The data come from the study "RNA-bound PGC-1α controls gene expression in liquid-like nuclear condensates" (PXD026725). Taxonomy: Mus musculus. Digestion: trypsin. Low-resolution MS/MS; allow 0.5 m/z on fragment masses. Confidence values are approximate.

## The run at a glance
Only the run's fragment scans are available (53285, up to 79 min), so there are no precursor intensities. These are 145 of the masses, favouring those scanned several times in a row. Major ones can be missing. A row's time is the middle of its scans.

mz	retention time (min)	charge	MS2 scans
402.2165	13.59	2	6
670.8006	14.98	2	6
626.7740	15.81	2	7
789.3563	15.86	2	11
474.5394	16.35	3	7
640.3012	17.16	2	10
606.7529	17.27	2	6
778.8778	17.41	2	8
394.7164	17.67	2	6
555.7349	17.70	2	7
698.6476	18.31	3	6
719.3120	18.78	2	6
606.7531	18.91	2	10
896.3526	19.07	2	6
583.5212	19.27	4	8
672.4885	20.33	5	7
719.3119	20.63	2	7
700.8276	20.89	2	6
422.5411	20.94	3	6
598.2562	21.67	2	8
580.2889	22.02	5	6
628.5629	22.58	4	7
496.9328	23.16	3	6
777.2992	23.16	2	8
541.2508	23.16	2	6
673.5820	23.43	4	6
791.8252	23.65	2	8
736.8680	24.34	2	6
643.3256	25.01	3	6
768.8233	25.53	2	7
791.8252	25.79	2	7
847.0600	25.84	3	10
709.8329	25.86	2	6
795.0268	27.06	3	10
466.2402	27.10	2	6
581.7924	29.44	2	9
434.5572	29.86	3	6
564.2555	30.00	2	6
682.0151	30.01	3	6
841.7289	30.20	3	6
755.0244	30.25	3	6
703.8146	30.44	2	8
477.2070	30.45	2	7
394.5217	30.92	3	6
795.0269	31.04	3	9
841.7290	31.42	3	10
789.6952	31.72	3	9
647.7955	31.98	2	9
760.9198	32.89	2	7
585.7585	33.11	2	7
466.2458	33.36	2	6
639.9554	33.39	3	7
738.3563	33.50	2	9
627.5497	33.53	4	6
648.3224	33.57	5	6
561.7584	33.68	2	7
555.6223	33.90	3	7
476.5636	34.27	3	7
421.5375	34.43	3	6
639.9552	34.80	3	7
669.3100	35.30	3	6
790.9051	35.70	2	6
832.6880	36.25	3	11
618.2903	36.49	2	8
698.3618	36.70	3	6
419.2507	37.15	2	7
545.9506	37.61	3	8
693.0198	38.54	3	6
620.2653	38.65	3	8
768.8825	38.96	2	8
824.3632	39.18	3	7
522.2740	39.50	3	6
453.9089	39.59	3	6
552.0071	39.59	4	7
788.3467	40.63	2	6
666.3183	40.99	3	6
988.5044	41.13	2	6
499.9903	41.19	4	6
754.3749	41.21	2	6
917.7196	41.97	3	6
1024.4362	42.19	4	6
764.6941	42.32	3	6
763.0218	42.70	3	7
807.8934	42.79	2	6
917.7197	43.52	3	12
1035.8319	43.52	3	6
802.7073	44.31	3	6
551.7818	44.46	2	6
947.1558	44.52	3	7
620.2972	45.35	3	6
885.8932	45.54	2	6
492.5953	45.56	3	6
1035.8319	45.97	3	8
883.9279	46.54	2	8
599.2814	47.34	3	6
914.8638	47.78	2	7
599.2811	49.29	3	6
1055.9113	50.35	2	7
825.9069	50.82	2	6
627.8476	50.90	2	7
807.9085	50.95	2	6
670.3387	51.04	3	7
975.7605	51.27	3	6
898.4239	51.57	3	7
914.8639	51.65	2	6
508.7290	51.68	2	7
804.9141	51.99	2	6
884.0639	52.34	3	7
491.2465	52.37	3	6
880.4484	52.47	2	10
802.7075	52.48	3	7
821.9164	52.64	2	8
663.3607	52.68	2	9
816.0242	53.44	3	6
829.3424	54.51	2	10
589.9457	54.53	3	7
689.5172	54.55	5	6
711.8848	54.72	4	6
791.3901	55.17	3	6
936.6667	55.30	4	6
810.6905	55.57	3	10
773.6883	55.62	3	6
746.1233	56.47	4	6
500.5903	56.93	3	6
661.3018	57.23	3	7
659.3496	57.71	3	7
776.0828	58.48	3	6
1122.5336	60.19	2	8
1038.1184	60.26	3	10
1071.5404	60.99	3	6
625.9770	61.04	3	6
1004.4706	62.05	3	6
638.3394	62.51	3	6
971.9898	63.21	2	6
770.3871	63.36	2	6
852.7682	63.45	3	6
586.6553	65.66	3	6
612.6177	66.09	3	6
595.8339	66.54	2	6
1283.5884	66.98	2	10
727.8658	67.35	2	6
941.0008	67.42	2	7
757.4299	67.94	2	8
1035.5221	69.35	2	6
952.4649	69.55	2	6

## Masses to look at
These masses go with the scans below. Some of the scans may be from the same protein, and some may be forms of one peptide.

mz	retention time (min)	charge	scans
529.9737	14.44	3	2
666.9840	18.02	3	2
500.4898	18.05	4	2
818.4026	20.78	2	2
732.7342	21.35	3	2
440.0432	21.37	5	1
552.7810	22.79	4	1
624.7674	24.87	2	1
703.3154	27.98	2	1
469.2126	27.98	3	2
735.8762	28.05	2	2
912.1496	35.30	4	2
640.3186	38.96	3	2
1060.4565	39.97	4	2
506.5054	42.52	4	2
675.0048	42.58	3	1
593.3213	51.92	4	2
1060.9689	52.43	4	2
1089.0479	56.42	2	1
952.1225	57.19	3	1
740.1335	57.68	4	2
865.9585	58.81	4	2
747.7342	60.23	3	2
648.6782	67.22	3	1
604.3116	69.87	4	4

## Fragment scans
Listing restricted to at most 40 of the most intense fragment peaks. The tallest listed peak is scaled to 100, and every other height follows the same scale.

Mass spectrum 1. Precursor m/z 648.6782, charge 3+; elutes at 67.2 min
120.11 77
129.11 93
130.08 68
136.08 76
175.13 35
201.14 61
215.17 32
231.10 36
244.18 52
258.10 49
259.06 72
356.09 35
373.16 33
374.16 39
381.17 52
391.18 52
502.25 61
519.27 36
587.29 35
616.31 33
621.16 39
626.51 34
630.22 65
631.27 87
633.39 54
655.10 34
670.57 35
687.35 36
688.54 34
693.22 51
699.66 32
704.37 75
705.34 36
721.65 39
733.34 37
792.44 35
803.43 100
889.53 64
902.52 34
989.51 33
Annotated peaks:
- y1, 175.13
- y5, 519.27
- y6, 633.39
- y7, 704.37
- y8, 803.43
- y9, 902.52
- y10, 989.51
- y14^2, 693.22
- b12^2, 621.16
- immonium F, 120.11
- y7 M+1, 705.34
Candidate: FALEVPGLQSVVANDASAR 99%

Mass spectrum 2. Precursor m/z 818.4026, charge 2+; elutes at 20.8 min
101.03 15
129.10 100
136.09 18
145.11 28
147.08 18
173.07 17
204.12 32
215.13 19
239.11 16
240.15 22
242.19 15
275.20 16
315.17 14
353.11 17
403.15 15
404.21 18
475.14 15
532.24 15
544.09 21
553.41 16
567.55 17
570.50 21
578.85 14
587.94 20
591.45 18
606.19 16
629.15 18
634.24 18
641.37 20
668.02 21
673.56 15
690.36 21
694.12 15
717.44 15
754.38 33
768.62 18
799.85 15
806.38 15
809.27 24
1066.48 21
Annotated peaks:
- y1, 147.08
- y2, 204.12
- y4, 404.21
- y9, 1066.48
- y1-H2O, 129.10
- y3-H2O, 315.17
- y7-H2O, 806.38
- b3-H2O, 353.11
- b5-NH3, 553.41
- a2, 215.13
- p-H2O^2, 809.27
- immonium Y, 136.09
Candidate: ELQKANQEQYAEGK 90%

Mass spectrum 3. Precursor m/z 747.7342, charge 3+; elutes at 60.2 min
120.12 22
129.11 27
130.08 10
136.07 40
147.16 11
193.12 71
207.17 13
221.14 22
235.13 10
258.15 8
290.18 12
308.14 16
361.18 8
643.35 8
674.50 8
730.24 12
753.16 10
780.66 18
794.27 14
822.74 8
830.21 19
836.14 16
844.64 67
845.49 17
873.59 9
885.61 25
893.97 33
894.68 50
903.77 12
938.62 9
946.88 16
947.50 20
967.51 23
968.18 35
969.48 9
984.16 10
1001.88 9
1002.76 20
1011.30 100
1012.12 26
Annotated peaks: none
Candidate: unidentified

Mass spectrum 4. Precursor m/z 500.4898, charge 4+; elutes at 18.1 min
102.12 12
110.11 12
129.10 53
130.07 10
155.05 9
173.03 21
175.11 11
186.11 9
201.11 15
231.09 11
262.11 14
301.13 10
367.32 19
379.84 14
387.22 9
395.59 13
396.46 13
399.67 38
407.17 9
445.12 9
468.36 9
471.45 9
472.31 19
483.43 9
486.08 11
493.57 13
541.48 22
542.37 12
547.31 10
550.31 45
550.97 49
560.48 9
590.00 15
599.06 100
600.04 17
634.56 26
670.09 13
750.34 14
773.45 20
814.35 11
Annotated peaks:
- y1, 175.11
- y2, 262.11
- y4, 547.31
- y9^2, 550.31
- y10^2, 599.06
- y10^3, 399.67
- y11^2, 634.56
- y12^2, 670.09
- b2, 201.11
- y6-NH3, 773.45
- a2, 173.03
Candidate: AEETETAAPPPDKDRESR 99%

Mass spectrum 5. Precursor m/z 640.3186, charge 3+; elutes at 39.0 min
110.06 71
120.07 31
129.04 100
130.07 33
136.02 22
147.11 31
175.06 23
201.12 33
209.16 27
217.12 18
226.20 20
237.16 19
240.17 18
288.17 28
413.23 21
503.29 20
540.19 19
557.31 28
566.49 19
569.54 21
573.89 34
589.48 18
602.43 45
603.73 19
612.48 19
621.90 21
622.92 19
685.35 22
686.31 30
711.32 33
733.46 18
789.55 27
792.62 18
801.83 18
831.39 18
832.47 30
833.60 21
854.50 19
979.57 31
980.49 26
Annotated peaks: none
Candidate: no reliable match

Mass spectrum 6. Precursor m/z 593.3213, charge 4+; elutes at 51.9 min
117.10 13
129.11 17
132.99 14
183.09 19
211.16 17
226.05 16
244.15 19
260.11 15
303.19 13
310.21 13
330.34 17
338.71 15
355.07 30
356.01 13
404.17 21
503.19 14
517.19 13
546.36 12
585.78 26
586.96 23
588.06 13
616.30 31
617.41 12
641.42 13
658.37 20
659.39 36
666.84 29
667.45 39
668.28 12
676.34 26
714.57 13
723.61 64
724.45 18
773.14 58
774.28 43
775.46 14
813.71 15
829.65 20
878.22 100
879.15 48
Annotated peaks: none
Candidate: none found

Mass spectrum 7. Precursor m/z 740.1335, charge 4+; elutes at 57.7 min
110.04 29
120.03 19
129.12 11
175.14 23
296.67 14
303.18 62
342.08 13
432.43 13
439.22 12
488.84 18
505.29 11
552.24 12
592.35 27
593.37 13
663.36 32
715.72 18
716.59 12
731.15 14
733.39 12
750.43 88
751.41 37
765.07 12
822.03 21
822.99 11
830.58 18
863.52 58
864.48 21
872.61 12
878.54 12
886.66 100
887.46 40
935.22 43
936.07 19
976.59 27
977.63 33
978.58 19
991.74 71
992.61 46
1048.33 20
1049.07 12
Annotated peaks:
- y1, 175.14
- y2, 303.18
- y4, 505.29
- y5, 592.35
- y5^2, 296.67
- y6, 663.36
- y7, 750.43
- y8, 863.52
- y8^2, 432.43
- y9, 976.59
- b16^2, 822.03
- b17^2, 886.66
- b18^2, 935.22
- b20^2, 1048.33
- b10^2 or y9^2, 488.84
- b14^2 or y13^2, 715.72
- b8 or y7-NH3, 733.39
- y18^2 or b19^2, 991.74
- immonium H, 110.04
- immonium F, 120.03
- y5 M+1, 593.37
- y7 M+1, 751.41
- y8 M+1, 864.48
Candidate: LPGHAGSINEVAFHPDEPIILSASSDKR 99%

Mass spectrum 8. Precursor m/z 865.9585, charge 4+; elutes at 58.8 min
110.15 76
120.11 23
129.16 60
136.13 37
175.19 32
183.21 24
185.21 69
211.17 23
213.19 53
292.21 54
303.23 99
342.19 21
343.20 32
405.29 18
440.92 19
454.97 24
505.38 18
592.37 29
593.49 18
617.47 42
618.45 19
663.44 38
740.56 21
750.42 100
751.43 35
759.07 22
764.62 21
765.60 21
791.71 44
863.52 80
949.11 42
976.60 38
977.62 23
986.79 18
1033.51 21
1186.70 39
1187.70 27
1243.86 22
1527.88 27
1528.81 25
Relative to scan 7, the neutral mass is about 503.30 Da heavier. Shared peaks include that scan's y1, y2, y4, y5, y6, y7, y8 and y9.
Annotated peaks:
- y1, 175.19
- y2, 303.23
- y4, 505.38
- y5, 592.37
- y6, 663.44
- y7, 750.42
- y8, 863.52
- y9, 976.60
- y11, 1186.70
- y14, 1527.88
- y14^2, 764.62
- y27^3, 949.11
- y28^3, 986.79
- b2, 213.19
- b5, 617.47
- b8^2, 454.97
- b14^2, 740.56
- b21^3, 759.07
- b22^3, 791.71
- a2, 185.21
- immonium H, 110.15
- immonium F, 120.11
- immonium Y, 136.13
- b5 M+1, 618.45
- y7 M+1, 751.43
- y9 M+1, 977.62
- y11 M+1, 1187.70
- y14 M+1, 1528.81
Candidate: VLYKLPGHAGSINEVAFHPDEPIILSASSDKR 99%

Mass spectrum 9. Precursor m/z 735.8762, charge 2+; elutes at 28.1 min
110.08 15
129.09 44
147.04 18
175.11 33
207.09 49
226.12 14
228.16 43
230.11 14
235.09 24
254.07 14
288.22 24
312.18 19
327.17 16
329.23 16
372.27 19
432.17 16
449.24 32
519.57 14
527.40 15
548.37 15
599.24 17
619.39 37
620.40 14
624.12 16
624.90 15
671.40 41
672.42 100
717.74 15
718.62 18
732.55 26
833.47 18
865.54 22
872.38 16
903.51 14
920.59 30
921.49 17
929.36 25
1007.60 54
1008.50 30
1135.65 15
Annotated peaks:
- y1, 175.11
- y2, 312.18
- y3, 449.24
- y4, 548.37
- y5, 619.39
- y6, 732.55
- y7, 833.47
- y8, 920.59
- y9, 1007.60
- y10, 1135.65
- b2, 235.09
- y3-NH3, 432.17
- y8-NH3, 903.51
- a2, 207.09
- immonium H, 110.08
- y5 M+1, 620.40
- y8 M+1, 921.49
- y9 M+1, 1008.50
Candidate: SFTQSSTLAVHHR 99%

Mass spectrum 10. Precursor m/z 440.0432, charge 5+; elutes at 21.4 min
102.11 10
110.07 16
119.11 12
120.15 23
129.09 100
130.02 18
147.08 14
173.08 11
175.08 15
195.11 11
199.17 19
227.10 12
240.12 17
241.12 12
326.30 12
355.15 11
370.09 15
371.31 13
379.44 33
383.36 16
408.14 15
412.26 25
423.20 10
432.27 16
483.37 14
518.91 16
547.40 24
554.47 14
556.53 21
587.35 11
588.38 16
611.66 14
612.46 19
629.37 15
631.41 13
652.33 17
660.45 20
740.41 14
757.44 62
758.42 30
Annotated peaks:
- y1, 147.08
- b9^2, 556.53
- y1-H2O, 129.09
- b3-NH3, 370.09
- b9-H2O^2, 547.40
- a1, 102.11
Candidate: EEQEQKLLLLQEAQVAAQK 60%

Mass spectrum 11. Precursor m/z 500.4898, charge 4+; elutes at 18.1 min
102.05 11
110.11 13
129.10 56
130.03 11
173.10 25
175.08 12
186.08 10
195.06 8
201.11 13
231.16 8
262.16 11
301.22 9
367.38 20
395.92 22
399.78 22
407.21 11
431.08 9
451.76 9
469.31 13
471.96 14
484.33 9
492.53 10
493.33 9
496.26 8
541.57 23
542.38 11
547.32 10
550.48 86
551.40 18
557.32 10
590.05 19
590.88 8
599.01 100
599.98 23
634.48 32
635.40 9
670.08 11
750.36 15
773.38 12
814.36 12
The same precursor as scan 4 and at about the same time. Shared peaks include that scan's y1, y2, y4, y9^2, y10^2, y10^3, y11^2 and y12^2.
Annotated peaks:
- y1, 175.08
- y2, 262.16
- y4, 547.32
- y6^2, 395.92
- y9^2, 550.48
- y10^2, 599.01
- y10^3, 399.78
- y11^2, 634.48
- y12^2, 670.08
- b2, 201.11
- b4, 431.08
- y6-NH3, 773.38
- a2, 173.10
- p-H2O^4, 496.26
Candidate: AEETETAAPPPDKDRESR 99%

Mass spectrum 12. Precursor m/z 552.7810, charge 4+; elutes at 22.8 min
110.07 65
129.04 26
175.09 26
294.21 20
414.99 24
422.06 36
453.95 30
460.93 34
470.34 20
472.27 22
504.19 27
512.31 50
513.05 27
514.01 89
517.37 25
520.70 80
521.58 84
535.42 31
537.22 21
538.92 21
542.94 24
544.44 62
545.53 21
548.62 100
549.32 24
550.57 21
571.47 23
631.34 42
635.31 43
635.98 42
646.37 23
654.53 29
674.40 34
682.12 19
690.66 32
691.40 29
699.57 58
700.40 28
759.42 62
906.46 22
Annotated peaks:
- y1, 175.09
- y8^2, 514.01
- y9^2, 571.47
- y10^2, 635.31
- y11^2, 699.57
- y12^3, 512.31
- b4, 472.27
- b6, 674.40
- b8^2, 470.34
- a1, 129.04
- a6, 646.37
- p-H2O^4, 548.62
- immonium H, 110.07
Candidate: RSDLTTHQQDHLGQRPYR 90%

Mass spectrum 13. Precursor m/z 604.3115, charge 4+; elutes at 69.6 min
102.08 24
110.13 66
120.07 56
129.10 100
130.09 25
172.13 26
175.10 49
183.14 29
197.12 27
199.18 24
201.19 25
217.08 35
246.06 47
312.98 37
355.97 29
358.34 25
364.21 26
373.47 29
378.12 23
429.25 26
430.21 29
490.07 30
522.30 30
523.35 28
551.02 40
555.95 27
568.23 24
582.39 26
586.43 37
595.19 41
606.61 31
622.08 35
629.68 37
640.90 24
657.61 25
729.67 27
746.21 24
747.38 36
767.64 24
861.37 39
Annotated peaks: none
Candidate: no confident match

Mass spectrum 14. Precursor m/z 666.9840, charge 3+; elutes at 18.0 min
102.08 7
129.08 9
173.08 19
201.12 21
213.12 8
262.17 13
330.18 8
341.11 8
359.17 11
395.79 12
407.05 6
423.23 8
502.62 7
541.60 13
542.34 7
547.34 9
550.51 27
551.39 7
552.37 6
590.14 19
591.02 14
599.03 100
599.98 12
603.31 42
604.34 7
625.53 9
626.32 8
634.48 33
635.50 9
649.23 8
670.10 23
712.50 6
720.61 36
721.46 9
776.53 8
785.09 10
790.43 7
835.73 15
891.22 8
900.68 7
Same neutral mass as scan 4, at another charge and at about the same time. The peaks in common include that scan's b2, y2, y4, y9^2, y10^2, y11^2 and y12^2.
Annotated peaks:
- y2, 262.17
- y4, 547.34
- y6, 790.43
- y6^2, 395.79
- y9^2, 550.51
- y10^2, 599.03
- y11^2, 634.48
- y12^2, 670.10
- y13^2, 720.61
- y14^2, 785.09
- y15^2, 835.73
- b2, 201.12
- b3, 330.18
- y11-H2O^2, 625.53
- a2, 173.08
Candidate: AEETETAAPPPDKDRESR 99%

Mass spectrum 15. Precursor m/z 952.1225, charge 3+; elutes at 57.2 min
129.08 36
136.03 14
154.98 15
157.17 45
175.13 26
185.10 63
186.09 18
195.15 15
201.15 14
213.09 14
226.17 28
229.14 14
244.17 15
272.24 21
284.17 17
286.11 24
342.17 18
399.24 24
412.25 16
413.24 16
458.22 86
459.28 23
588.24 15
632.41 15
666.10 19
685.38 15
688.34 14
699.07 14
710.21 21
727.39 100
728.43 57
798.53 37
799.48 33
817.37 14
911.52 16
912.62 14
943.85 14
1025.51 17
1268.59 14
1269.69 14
Annotated peaks:
- y1, 175.13
- y2, 272.24
- y3, 458.22
- y6, 727.39
- y7, 798.53
- y8, 911.52
- y9, 1025.51
- y11, 1268.59
- y12^2, 699.07
- b2, 185.10
- b3, 284.17
- b4, 399.24
- a2 or y1-H2O, 157.17
- y3 M+1, 459.28
- y6 M+1, 728.43
- y11 M+1, 1269.69
Candidate: IAVDLSDQEEETAGKNENLAPGDWPR 90%

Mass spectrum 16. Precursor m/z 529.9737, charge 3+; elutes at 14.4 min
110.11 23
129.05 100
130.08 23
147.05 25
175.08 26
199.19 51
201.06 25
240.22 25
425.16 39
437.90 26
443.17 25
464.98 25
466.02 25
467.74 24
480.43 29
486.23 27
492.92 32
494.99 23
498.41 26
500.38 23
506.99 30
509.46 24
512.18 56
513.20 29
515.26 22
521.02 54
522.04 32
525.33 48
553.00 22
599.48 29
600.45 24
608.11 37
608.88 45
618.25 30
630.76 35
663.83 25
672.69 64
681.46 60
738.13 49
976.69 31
Annotated peaks:
- y1, 147.05
- y5, 618.25
- y8, 976.69
- y9^2, 553.00
- b8^2, 486.23
- y1-H2O, 129.05
- b2-H2O, 240.22
Candidate: TRLIQTEQETLKK 99%

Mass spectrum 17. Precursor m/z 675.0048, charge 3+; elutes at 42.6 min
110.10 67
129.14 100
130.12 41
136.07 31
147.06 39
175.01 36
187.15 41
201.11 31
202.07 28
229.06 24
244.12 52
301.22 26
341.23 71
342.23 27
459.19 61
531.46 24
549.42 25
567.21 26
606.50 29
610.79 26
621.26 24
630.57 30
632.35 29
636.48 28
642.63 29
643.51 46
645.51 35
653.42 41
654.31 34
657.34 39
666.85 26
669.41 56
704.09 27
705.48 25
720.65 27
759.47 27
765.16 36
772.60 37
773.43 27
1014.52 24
Annotated peaks:
- y1, 147.06
- y2, 244.12
- y3, 341.23
- y6, 636.48
- y10, 1014.52
- y12^2, 621.26
- y18^3, 632.35
- b5, 567.21
- y1-H2O, 129.14
- p-H2O^3, 669.41
- immonium H, 110.10
Candidate: EDHGQESLLAGLHGTHPPK 90%

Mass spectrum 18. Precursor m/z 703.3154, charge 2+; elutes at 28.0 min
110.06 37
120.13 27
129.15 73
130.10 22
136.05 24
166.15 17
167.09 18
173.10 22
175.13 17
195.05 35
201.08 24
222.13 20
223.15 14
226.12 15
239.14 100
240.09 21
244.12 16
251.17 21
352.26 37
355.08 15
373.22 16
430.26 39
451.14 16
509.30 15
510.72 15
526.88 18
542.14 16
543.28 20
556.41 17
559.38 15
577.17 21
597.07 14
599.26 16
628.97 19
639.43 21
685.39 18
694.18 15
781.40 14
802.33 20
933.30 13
Annotated peaks:
- b2, 239.14
- b3, 352.26
- b7, 781.40
- p-H2O^2, 694.18
- immonium H, 110.06
- immonium F, 120.13
Candidate: THLGEQDEKDFS 90%

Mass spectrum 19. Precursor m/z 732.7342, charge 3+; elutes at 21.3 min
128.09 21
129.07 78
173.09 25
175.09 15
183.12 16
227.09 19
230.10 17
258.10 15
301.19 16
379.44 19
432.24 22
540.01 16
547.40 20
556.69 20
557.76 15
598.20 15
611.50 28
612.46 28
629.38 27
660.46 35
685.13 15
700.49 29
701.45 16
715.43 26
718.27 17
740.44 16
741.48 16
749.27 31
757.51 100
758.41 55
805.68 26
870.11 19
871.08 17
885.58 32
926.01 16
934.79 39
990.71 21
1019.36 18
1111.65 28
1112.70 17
Annotated peaks:
- y7, 715.43
- b7, 885.58
- b9, 1111.65
- b9^2, 556.69
- b12^2, 741.48
- b16^2, 926.01
- y1-H2O, 129.07
- y2-NH3, 258.10
- b9-H2O^2, 547.40
- b9 M+1, 1112.70
Candidate: EEQEQKLLLLQEAQVAAQK 90%

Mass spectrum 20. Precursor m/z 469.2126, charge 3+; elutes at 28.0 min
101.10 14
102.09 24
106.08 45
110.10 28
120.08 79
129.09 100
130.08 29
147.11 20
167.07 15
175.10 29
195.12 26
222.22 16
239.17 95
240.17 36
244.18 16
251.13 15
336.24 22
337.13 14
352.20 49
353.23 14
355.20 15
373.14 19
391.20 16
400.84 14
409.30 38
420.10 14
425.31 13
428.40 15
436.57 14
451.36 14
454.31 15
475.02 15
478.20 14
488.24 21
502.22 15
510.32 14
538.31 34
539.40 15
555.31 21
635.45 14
Annotated peaks:
- y1, 106.08
- b2, 239.17
- b3, 352.20
- b4, 409.30
- b5, 538.31
- a5, 510.32
- b7^2 or b4-H2O, 391.20
- immonium H, 110.10
- immonium F, 120.08
- b3 M+1, 353.23
- b5 M+1, 539.40
Candidate: THLGEQDEKDFS 99%

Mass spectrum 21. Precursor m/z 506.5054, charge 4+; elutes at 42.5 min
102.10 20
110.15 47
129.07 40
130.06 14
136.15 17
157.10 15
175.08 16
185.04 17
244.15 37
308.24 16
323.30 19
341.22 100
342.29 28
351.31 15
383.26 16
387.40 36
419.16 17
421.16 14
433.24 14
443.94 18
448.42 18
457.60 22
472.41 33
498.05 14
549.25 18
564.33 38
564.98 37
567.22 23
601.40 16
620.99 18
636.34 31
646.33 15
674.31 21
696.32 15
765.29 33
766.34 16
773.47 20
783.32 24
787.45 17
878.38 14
The same neutral mass as scan 17, in a different charge state and at about the same time. Shared peaks include that scan's b5, y2, y3, y6 and y12^2.
Annotated peaks:
- y2, 244.15
- y3, 341.22
- y6, 636.34
- y7^2, 387.40
- y9^2, 472.41
- y11^2, 564.33
- y12^2, 620.99
- b5, 567.22
- b6, 696.32
- b7, 783.32
- y1-H2O, 129.07
- y3-H2O, 323.30
- b4-H2O, 421.16
- b5-H2O, 549.25
- b7-H2O, 765.29
- b8-H2O, 878.38
- a1, 102.10
- y7 or b15^2, 773.47
- immonium H, 110.15
- b7-H2O M+1, 766.34
Candidate: EDHGQESLLAGLHGTHPPK 99%

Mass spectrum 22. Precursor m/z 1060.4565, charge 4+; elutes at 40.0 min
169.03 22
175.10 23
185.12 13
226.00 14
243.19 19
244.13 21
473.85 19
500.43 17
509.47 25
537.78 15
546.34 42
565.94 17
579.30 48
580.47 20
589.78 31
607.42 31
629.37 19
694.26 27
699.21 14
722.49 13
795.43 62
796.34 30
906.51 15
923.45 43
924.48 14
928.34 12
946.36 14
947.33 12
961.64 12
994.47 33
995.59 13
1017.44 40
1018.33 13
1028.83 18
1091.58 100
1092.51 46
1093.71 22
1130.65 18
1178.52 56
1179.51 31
Annotated peaks:
- y1, 175.10
- y5, 579.30
- y6, 694.26
- y7, 795.43
- y8, 923.45
- y9, 994.47
- y10, 1091.58
- y10^2, 546.34
- y11, 1178.52
- y11^2, 589.78
- b2, 243.19
- b5, 629.37
- b8, 946.36
- b8^2, 473.85
- b9, 1017.44
- b9^2, 509.47
- b10, 1130.65
- b10^2, 565.94
- y8-NH3, 906.51
- b8-H2O, 928.34
- b9-H2O^2 or b4, 500.43
- y5 M+1, 580.47
- y7 M+1, 796.34
- y8 M+1, 924.48
- y9 M+1, 995.59
- b9 M+1, 1018.33
- y10 M+1, 1092.51
- y11 M+1, 1179.51
Candidate: NQEKESDDALTVNEETSEESHQMEGSGVSPAQTDSTSER 90%

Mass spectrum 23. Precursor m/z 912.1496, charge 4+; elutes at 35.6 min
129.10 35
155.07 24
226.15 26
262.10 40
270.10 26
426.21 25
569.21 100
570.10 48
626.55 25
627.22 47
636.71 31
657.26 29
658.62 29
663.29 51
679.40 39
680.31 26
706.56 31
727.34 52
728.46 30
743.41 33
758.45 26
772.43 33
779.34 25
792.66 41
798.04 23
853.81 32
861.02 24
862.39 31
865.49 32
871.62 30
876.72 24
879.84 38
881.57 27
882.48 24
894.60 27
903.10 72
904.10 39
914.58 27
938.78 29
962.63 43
Annotated peaks: none
Candidate: unidentified

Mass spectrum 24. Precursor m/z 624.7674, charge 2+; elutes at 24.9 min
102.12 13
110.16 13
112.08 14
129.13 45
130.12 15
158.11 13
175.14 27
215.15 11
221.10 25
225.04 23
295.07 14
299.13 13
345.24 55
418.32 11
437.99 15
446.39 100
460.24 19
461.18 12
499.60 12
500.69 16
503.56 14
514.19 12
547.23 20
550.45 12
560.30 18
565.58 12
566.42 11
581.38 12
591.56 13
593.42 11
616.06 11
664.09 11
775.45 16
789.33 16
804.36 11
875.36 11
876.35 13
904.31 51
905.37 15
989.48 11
Annotated peaks:
- y1, 175.14
- y8, 904.31
- b5, 560.30
- y1-NH3, 158.11
- y4-H2O, 460.24
- p-H2O^2, 616.06
- y8 M+1, 905.37
Candidate: TNEQSPNDGMR 90%

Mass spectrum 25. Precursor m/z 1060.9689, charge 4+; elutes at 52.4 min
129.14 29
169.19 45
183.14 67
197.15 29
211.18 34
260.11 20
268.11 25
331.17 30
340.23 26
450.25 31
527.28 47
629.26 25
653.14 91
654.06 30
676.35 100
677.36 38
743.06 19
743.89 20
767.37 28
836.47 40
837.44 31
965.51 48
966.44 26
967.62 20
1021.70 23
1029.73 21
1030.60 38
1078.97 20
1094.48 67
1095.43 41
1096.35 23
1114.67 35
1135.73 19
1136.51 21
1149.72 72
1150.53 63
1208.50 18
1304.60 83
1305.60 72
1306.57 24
Annotated peaks:
- y4, 450.25
- y6, 676.35
- y7, 836.47
- y8, 965.51
- y9, 1094.48
- y11, 1304.60
- y22^2, 1135.73
- b10, 1136.51
- b19^3, 743.06
- b20^2, 1149.72
- y1-H2O, 129.14
- y3-H2O, 331.17
- y6 M+1, 677.36
- y8 M+1, 966.44
- y9 M+1, 1095.43
- y11 M+1, 1305.60
Candidate: FKEGTC(cam)QLGDQC(cam)C(cam)YSHSPAAPVASGDIPIEEC(cam)PETTTK 90%

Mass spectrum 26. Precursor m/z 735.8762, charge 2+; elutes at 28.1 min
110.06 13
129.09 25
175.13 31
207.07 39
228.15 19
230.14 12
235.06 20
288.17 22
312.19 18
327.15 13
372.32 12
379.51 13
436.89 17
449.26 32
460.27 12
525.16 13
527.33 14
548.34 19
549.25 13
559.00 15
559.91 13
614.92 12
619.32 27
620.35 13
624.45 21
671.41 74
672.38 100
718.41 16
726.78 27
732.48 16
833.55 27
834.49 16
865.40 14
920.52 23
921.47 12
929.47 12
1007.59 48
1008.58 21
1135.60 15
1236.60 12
The same precursor as scan 9 and at about the same time. Shared peaks include that scan's y3, y4, y5, y6, y7, y8, y9 and y10.
Annotated peaks:
- y1, 175.13
- y2, 312.19
- y3, 449.26
- y4, 548.34
- y5, 619.32
- y6, 732.48
- y7, 833.55
- y8, 920.52
- y9, 1007.59
- y10, 1135.60
- y11, 1236.60
- b2, 235.06
- a2, 207.07
- p-H2O^2, 726.78
- immonium H, 110.06
- y5 M+1, 620.35
- y7 M+1, 834.49
- y8 M+1, 921.47
- y9 M+1, 1008.58
Candidate: SFTQSSTLAVHHR 99%

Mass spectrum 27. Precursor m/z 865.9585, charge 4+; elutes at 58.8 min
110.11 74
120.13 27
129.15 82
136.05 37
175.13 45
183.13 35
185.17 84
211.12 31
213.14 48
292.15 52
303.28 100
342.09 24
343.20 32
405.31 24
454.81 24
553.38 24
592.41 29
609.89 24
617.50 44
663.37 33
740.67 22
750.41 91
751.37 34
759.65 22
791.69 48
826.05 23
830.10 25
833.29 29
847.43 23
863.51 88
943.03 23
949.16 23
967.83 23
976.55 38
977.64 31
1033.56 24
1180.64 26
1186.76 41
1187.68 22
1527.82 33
Same precursor as scan 8 and at about the same time. The peaks in common include that scan's y5, y6, y7, y8, y9, y11, y14 and y27^3.
Annotated peaks:
- y1, 175.13
- y2, 303.28
- y5, 592.41
- y6, 663.37
- y7, 750.41
- y8, 863.51
- y9, 976.55
- y11, 1186.76
- y14, 1527.82
- y15^2, 833.29
- y27^3, 949.16
- b2, 213.14
- b5, 617.50
- b8^2, 454.81
- b14^2, 740.67
- b18^2, 967.83
- b22^3, 791.69
- y27-H2O^3, 943.03
- b11-H2O^2, 553.38
- b12-H2O^2, 609.89
- a2, 185.17
- immonium H, 110.11
- immonium F, 120.13
- immonium Y, 136.05
- y7 M+1, 751.37
- y11 M+1, 1187.68
Candidate: VLYKLPGHAGSINEVAFHPDEPIILSASSDKR 90%

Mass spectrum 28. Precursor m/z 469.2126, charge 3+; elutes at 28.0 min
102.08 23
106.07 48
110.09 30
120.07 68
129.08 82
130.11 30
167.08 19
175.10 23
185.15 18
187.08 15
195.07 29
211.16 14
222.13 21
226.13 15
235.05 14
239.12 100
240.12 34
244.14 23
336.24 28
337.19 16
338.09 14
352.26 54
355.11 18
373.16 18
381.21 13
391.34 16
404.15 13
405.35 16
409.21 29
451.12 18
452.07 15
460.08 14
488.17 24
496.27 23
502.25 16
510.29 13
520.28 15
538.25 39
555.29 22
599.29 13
The same precursor as scan 20 and at about the same time. The peaks in common include that scan's b2, b3, b4, b5 and y1.
Annotated peaks:
- y1, 106.07
- y4, 496.27
- b2, 239.12
- b3, 352.26
- b4, 409.21
- b5, 538.25
- b7^2, 391.34
- a2, 211.16
- a4, 381.21
- a5, 510.29
- immonium H, 110.09
- immonium F, 120.07
Candidate: THLGEQDEKDFS 99%

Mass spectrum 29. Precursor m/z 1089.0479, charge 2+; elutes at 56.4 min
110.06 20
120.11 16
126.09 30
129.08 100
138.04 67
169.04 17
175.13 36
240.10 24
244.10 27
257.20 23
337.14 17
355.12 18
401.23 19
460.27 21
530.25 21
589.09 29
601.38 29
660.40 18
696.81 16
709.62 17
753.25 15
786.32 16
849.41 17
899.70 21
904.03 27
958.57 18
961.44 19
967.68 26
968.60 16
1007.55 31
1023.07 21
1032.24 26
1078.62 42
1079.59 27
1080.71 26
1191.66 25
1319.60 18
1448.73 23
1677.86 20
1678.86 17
Annotated peaks:
- y1, 175.13
- y4, 460.27
- y6, 660.40
- y9, 1007.55
- y10, 1078.62
- y11, 1191.66
- y12, 1319.60
- y13, 1448.73
- y15, 1677.86
- y17^2, 967.68
- b2, 244.10
- b5, 601.38
- b3-NH3, 355.12
- a8, 958.57
- y10 M+1, 1079.59
- y15 M+1, 1678.86
Candidate: DQKKTQEQLASEMAELTAR 99%

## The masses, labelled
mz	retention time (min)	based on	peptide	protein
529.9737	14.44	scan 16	TRLIQTEQETLKK	Crocc2
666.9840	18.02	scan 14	AEETETAAPPPDKDRESR	Ppp4r2
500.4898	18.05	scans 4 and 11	AEETETAAPPPDKDRESR	Ppp4r2
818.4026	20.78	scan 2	ELQKANQEQYAEGK	Morf4l1
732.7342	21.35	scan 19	EEQEQKLLLLQEAQVAAQK	Crocc2
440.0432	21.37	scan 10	EEQEQKLLLLQEAQVAAQK (uncertain)	Crocc2, if the peptide is right
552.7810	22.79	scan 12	RSDLTTHQQDHLGQRPYR	Znf691
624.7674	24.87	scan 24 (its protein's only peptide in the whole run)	TNEQSPNDGMR	Uncharacterized protein (Q8BPU3) (rests on one peptide)
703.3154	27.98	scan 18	THLGEQDEKDFS	Znf691
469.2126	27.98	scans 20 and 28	THLGEQDEKDFS	Znf691
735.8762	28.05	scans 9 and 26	SFTQSSTLAVHHR	Znf691
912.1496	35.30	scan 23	unknown	-
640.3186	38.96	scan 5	unknown	-
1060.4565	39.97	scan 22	NQEKESDDALTVNEETSEESHQMEGSGVSPAQTDSTSER	Ppp4r2
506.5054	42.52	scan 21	EDHGQESLLAGLHGTHPPK	Znf691
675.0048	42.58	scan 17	EDHGQESLLAGLHGTHPPK	Znf691
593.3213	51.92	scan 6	unknown	-
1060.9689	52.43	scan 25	FKEGTC(cam)QLGDQC(cam)C(cam)YSHSPAAPVASGDIPIEEC(cam)PETTTK	Trmt1
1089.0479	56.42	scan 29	DQKKTQEQLASEMAELTAR	Msn
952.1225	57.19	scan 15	IAVDLSDQEEETAGKNENLAPGDWPR	Trmt1
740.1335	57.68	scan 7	LPGHAGSINEVAFHPDEPIILSASSDKR	Snrnp40
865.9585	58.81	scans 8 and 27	VLYKLPGHAGSINEVAFHPDEPIILSASSDKR	Snrnp40
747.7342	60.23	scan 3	unknown	-
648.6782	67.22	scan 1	FALEVPGLQSVVANDASAR	Trmt1
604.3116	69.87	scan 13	unknown	-

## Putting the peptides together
- Scans 1, 15 and 25: 3 peptides of tRNA (guanine(26)-N(2))-dimethyltransferase (Trmt1, Q3TX08). These scans cover residues 116-141, 169-187 and 608-645 of its 663 residues.
- Scans 4, 11, 14 and 22: 2 peptides of Serine/threonine-protein phosphatase 4 regulatory subunit 2 (Ppp4r2, Q0VGB7). These scans cover residues 273-290 and 326-364 of its 417 residues.
- Scans 7, 8 and 27: 2 peptides of U5 small nuclear ribonucleoprotein 40 kDa protein (Snrnp40, Q6PE01). These scans cover residues 320-351 of its 358 residues.
- Scans 9, 12, 17, 18, 20, 21, 26 and 28: 4 peptides of Zinc finger protein 691 (Znf691, Q3TDE8). These scans cover residues 37-55, 151-168, 175-187 and 272-283 of its 283 residues.
- Scans 16 and 19: 2 peptides of Ciliary rootlet coiled-coil protein 2 (Crocc2, F6XLV1). These scans cover residues 1131-1149 and 1568-1580 of its 1638 residues. Scan 10 may belong here too.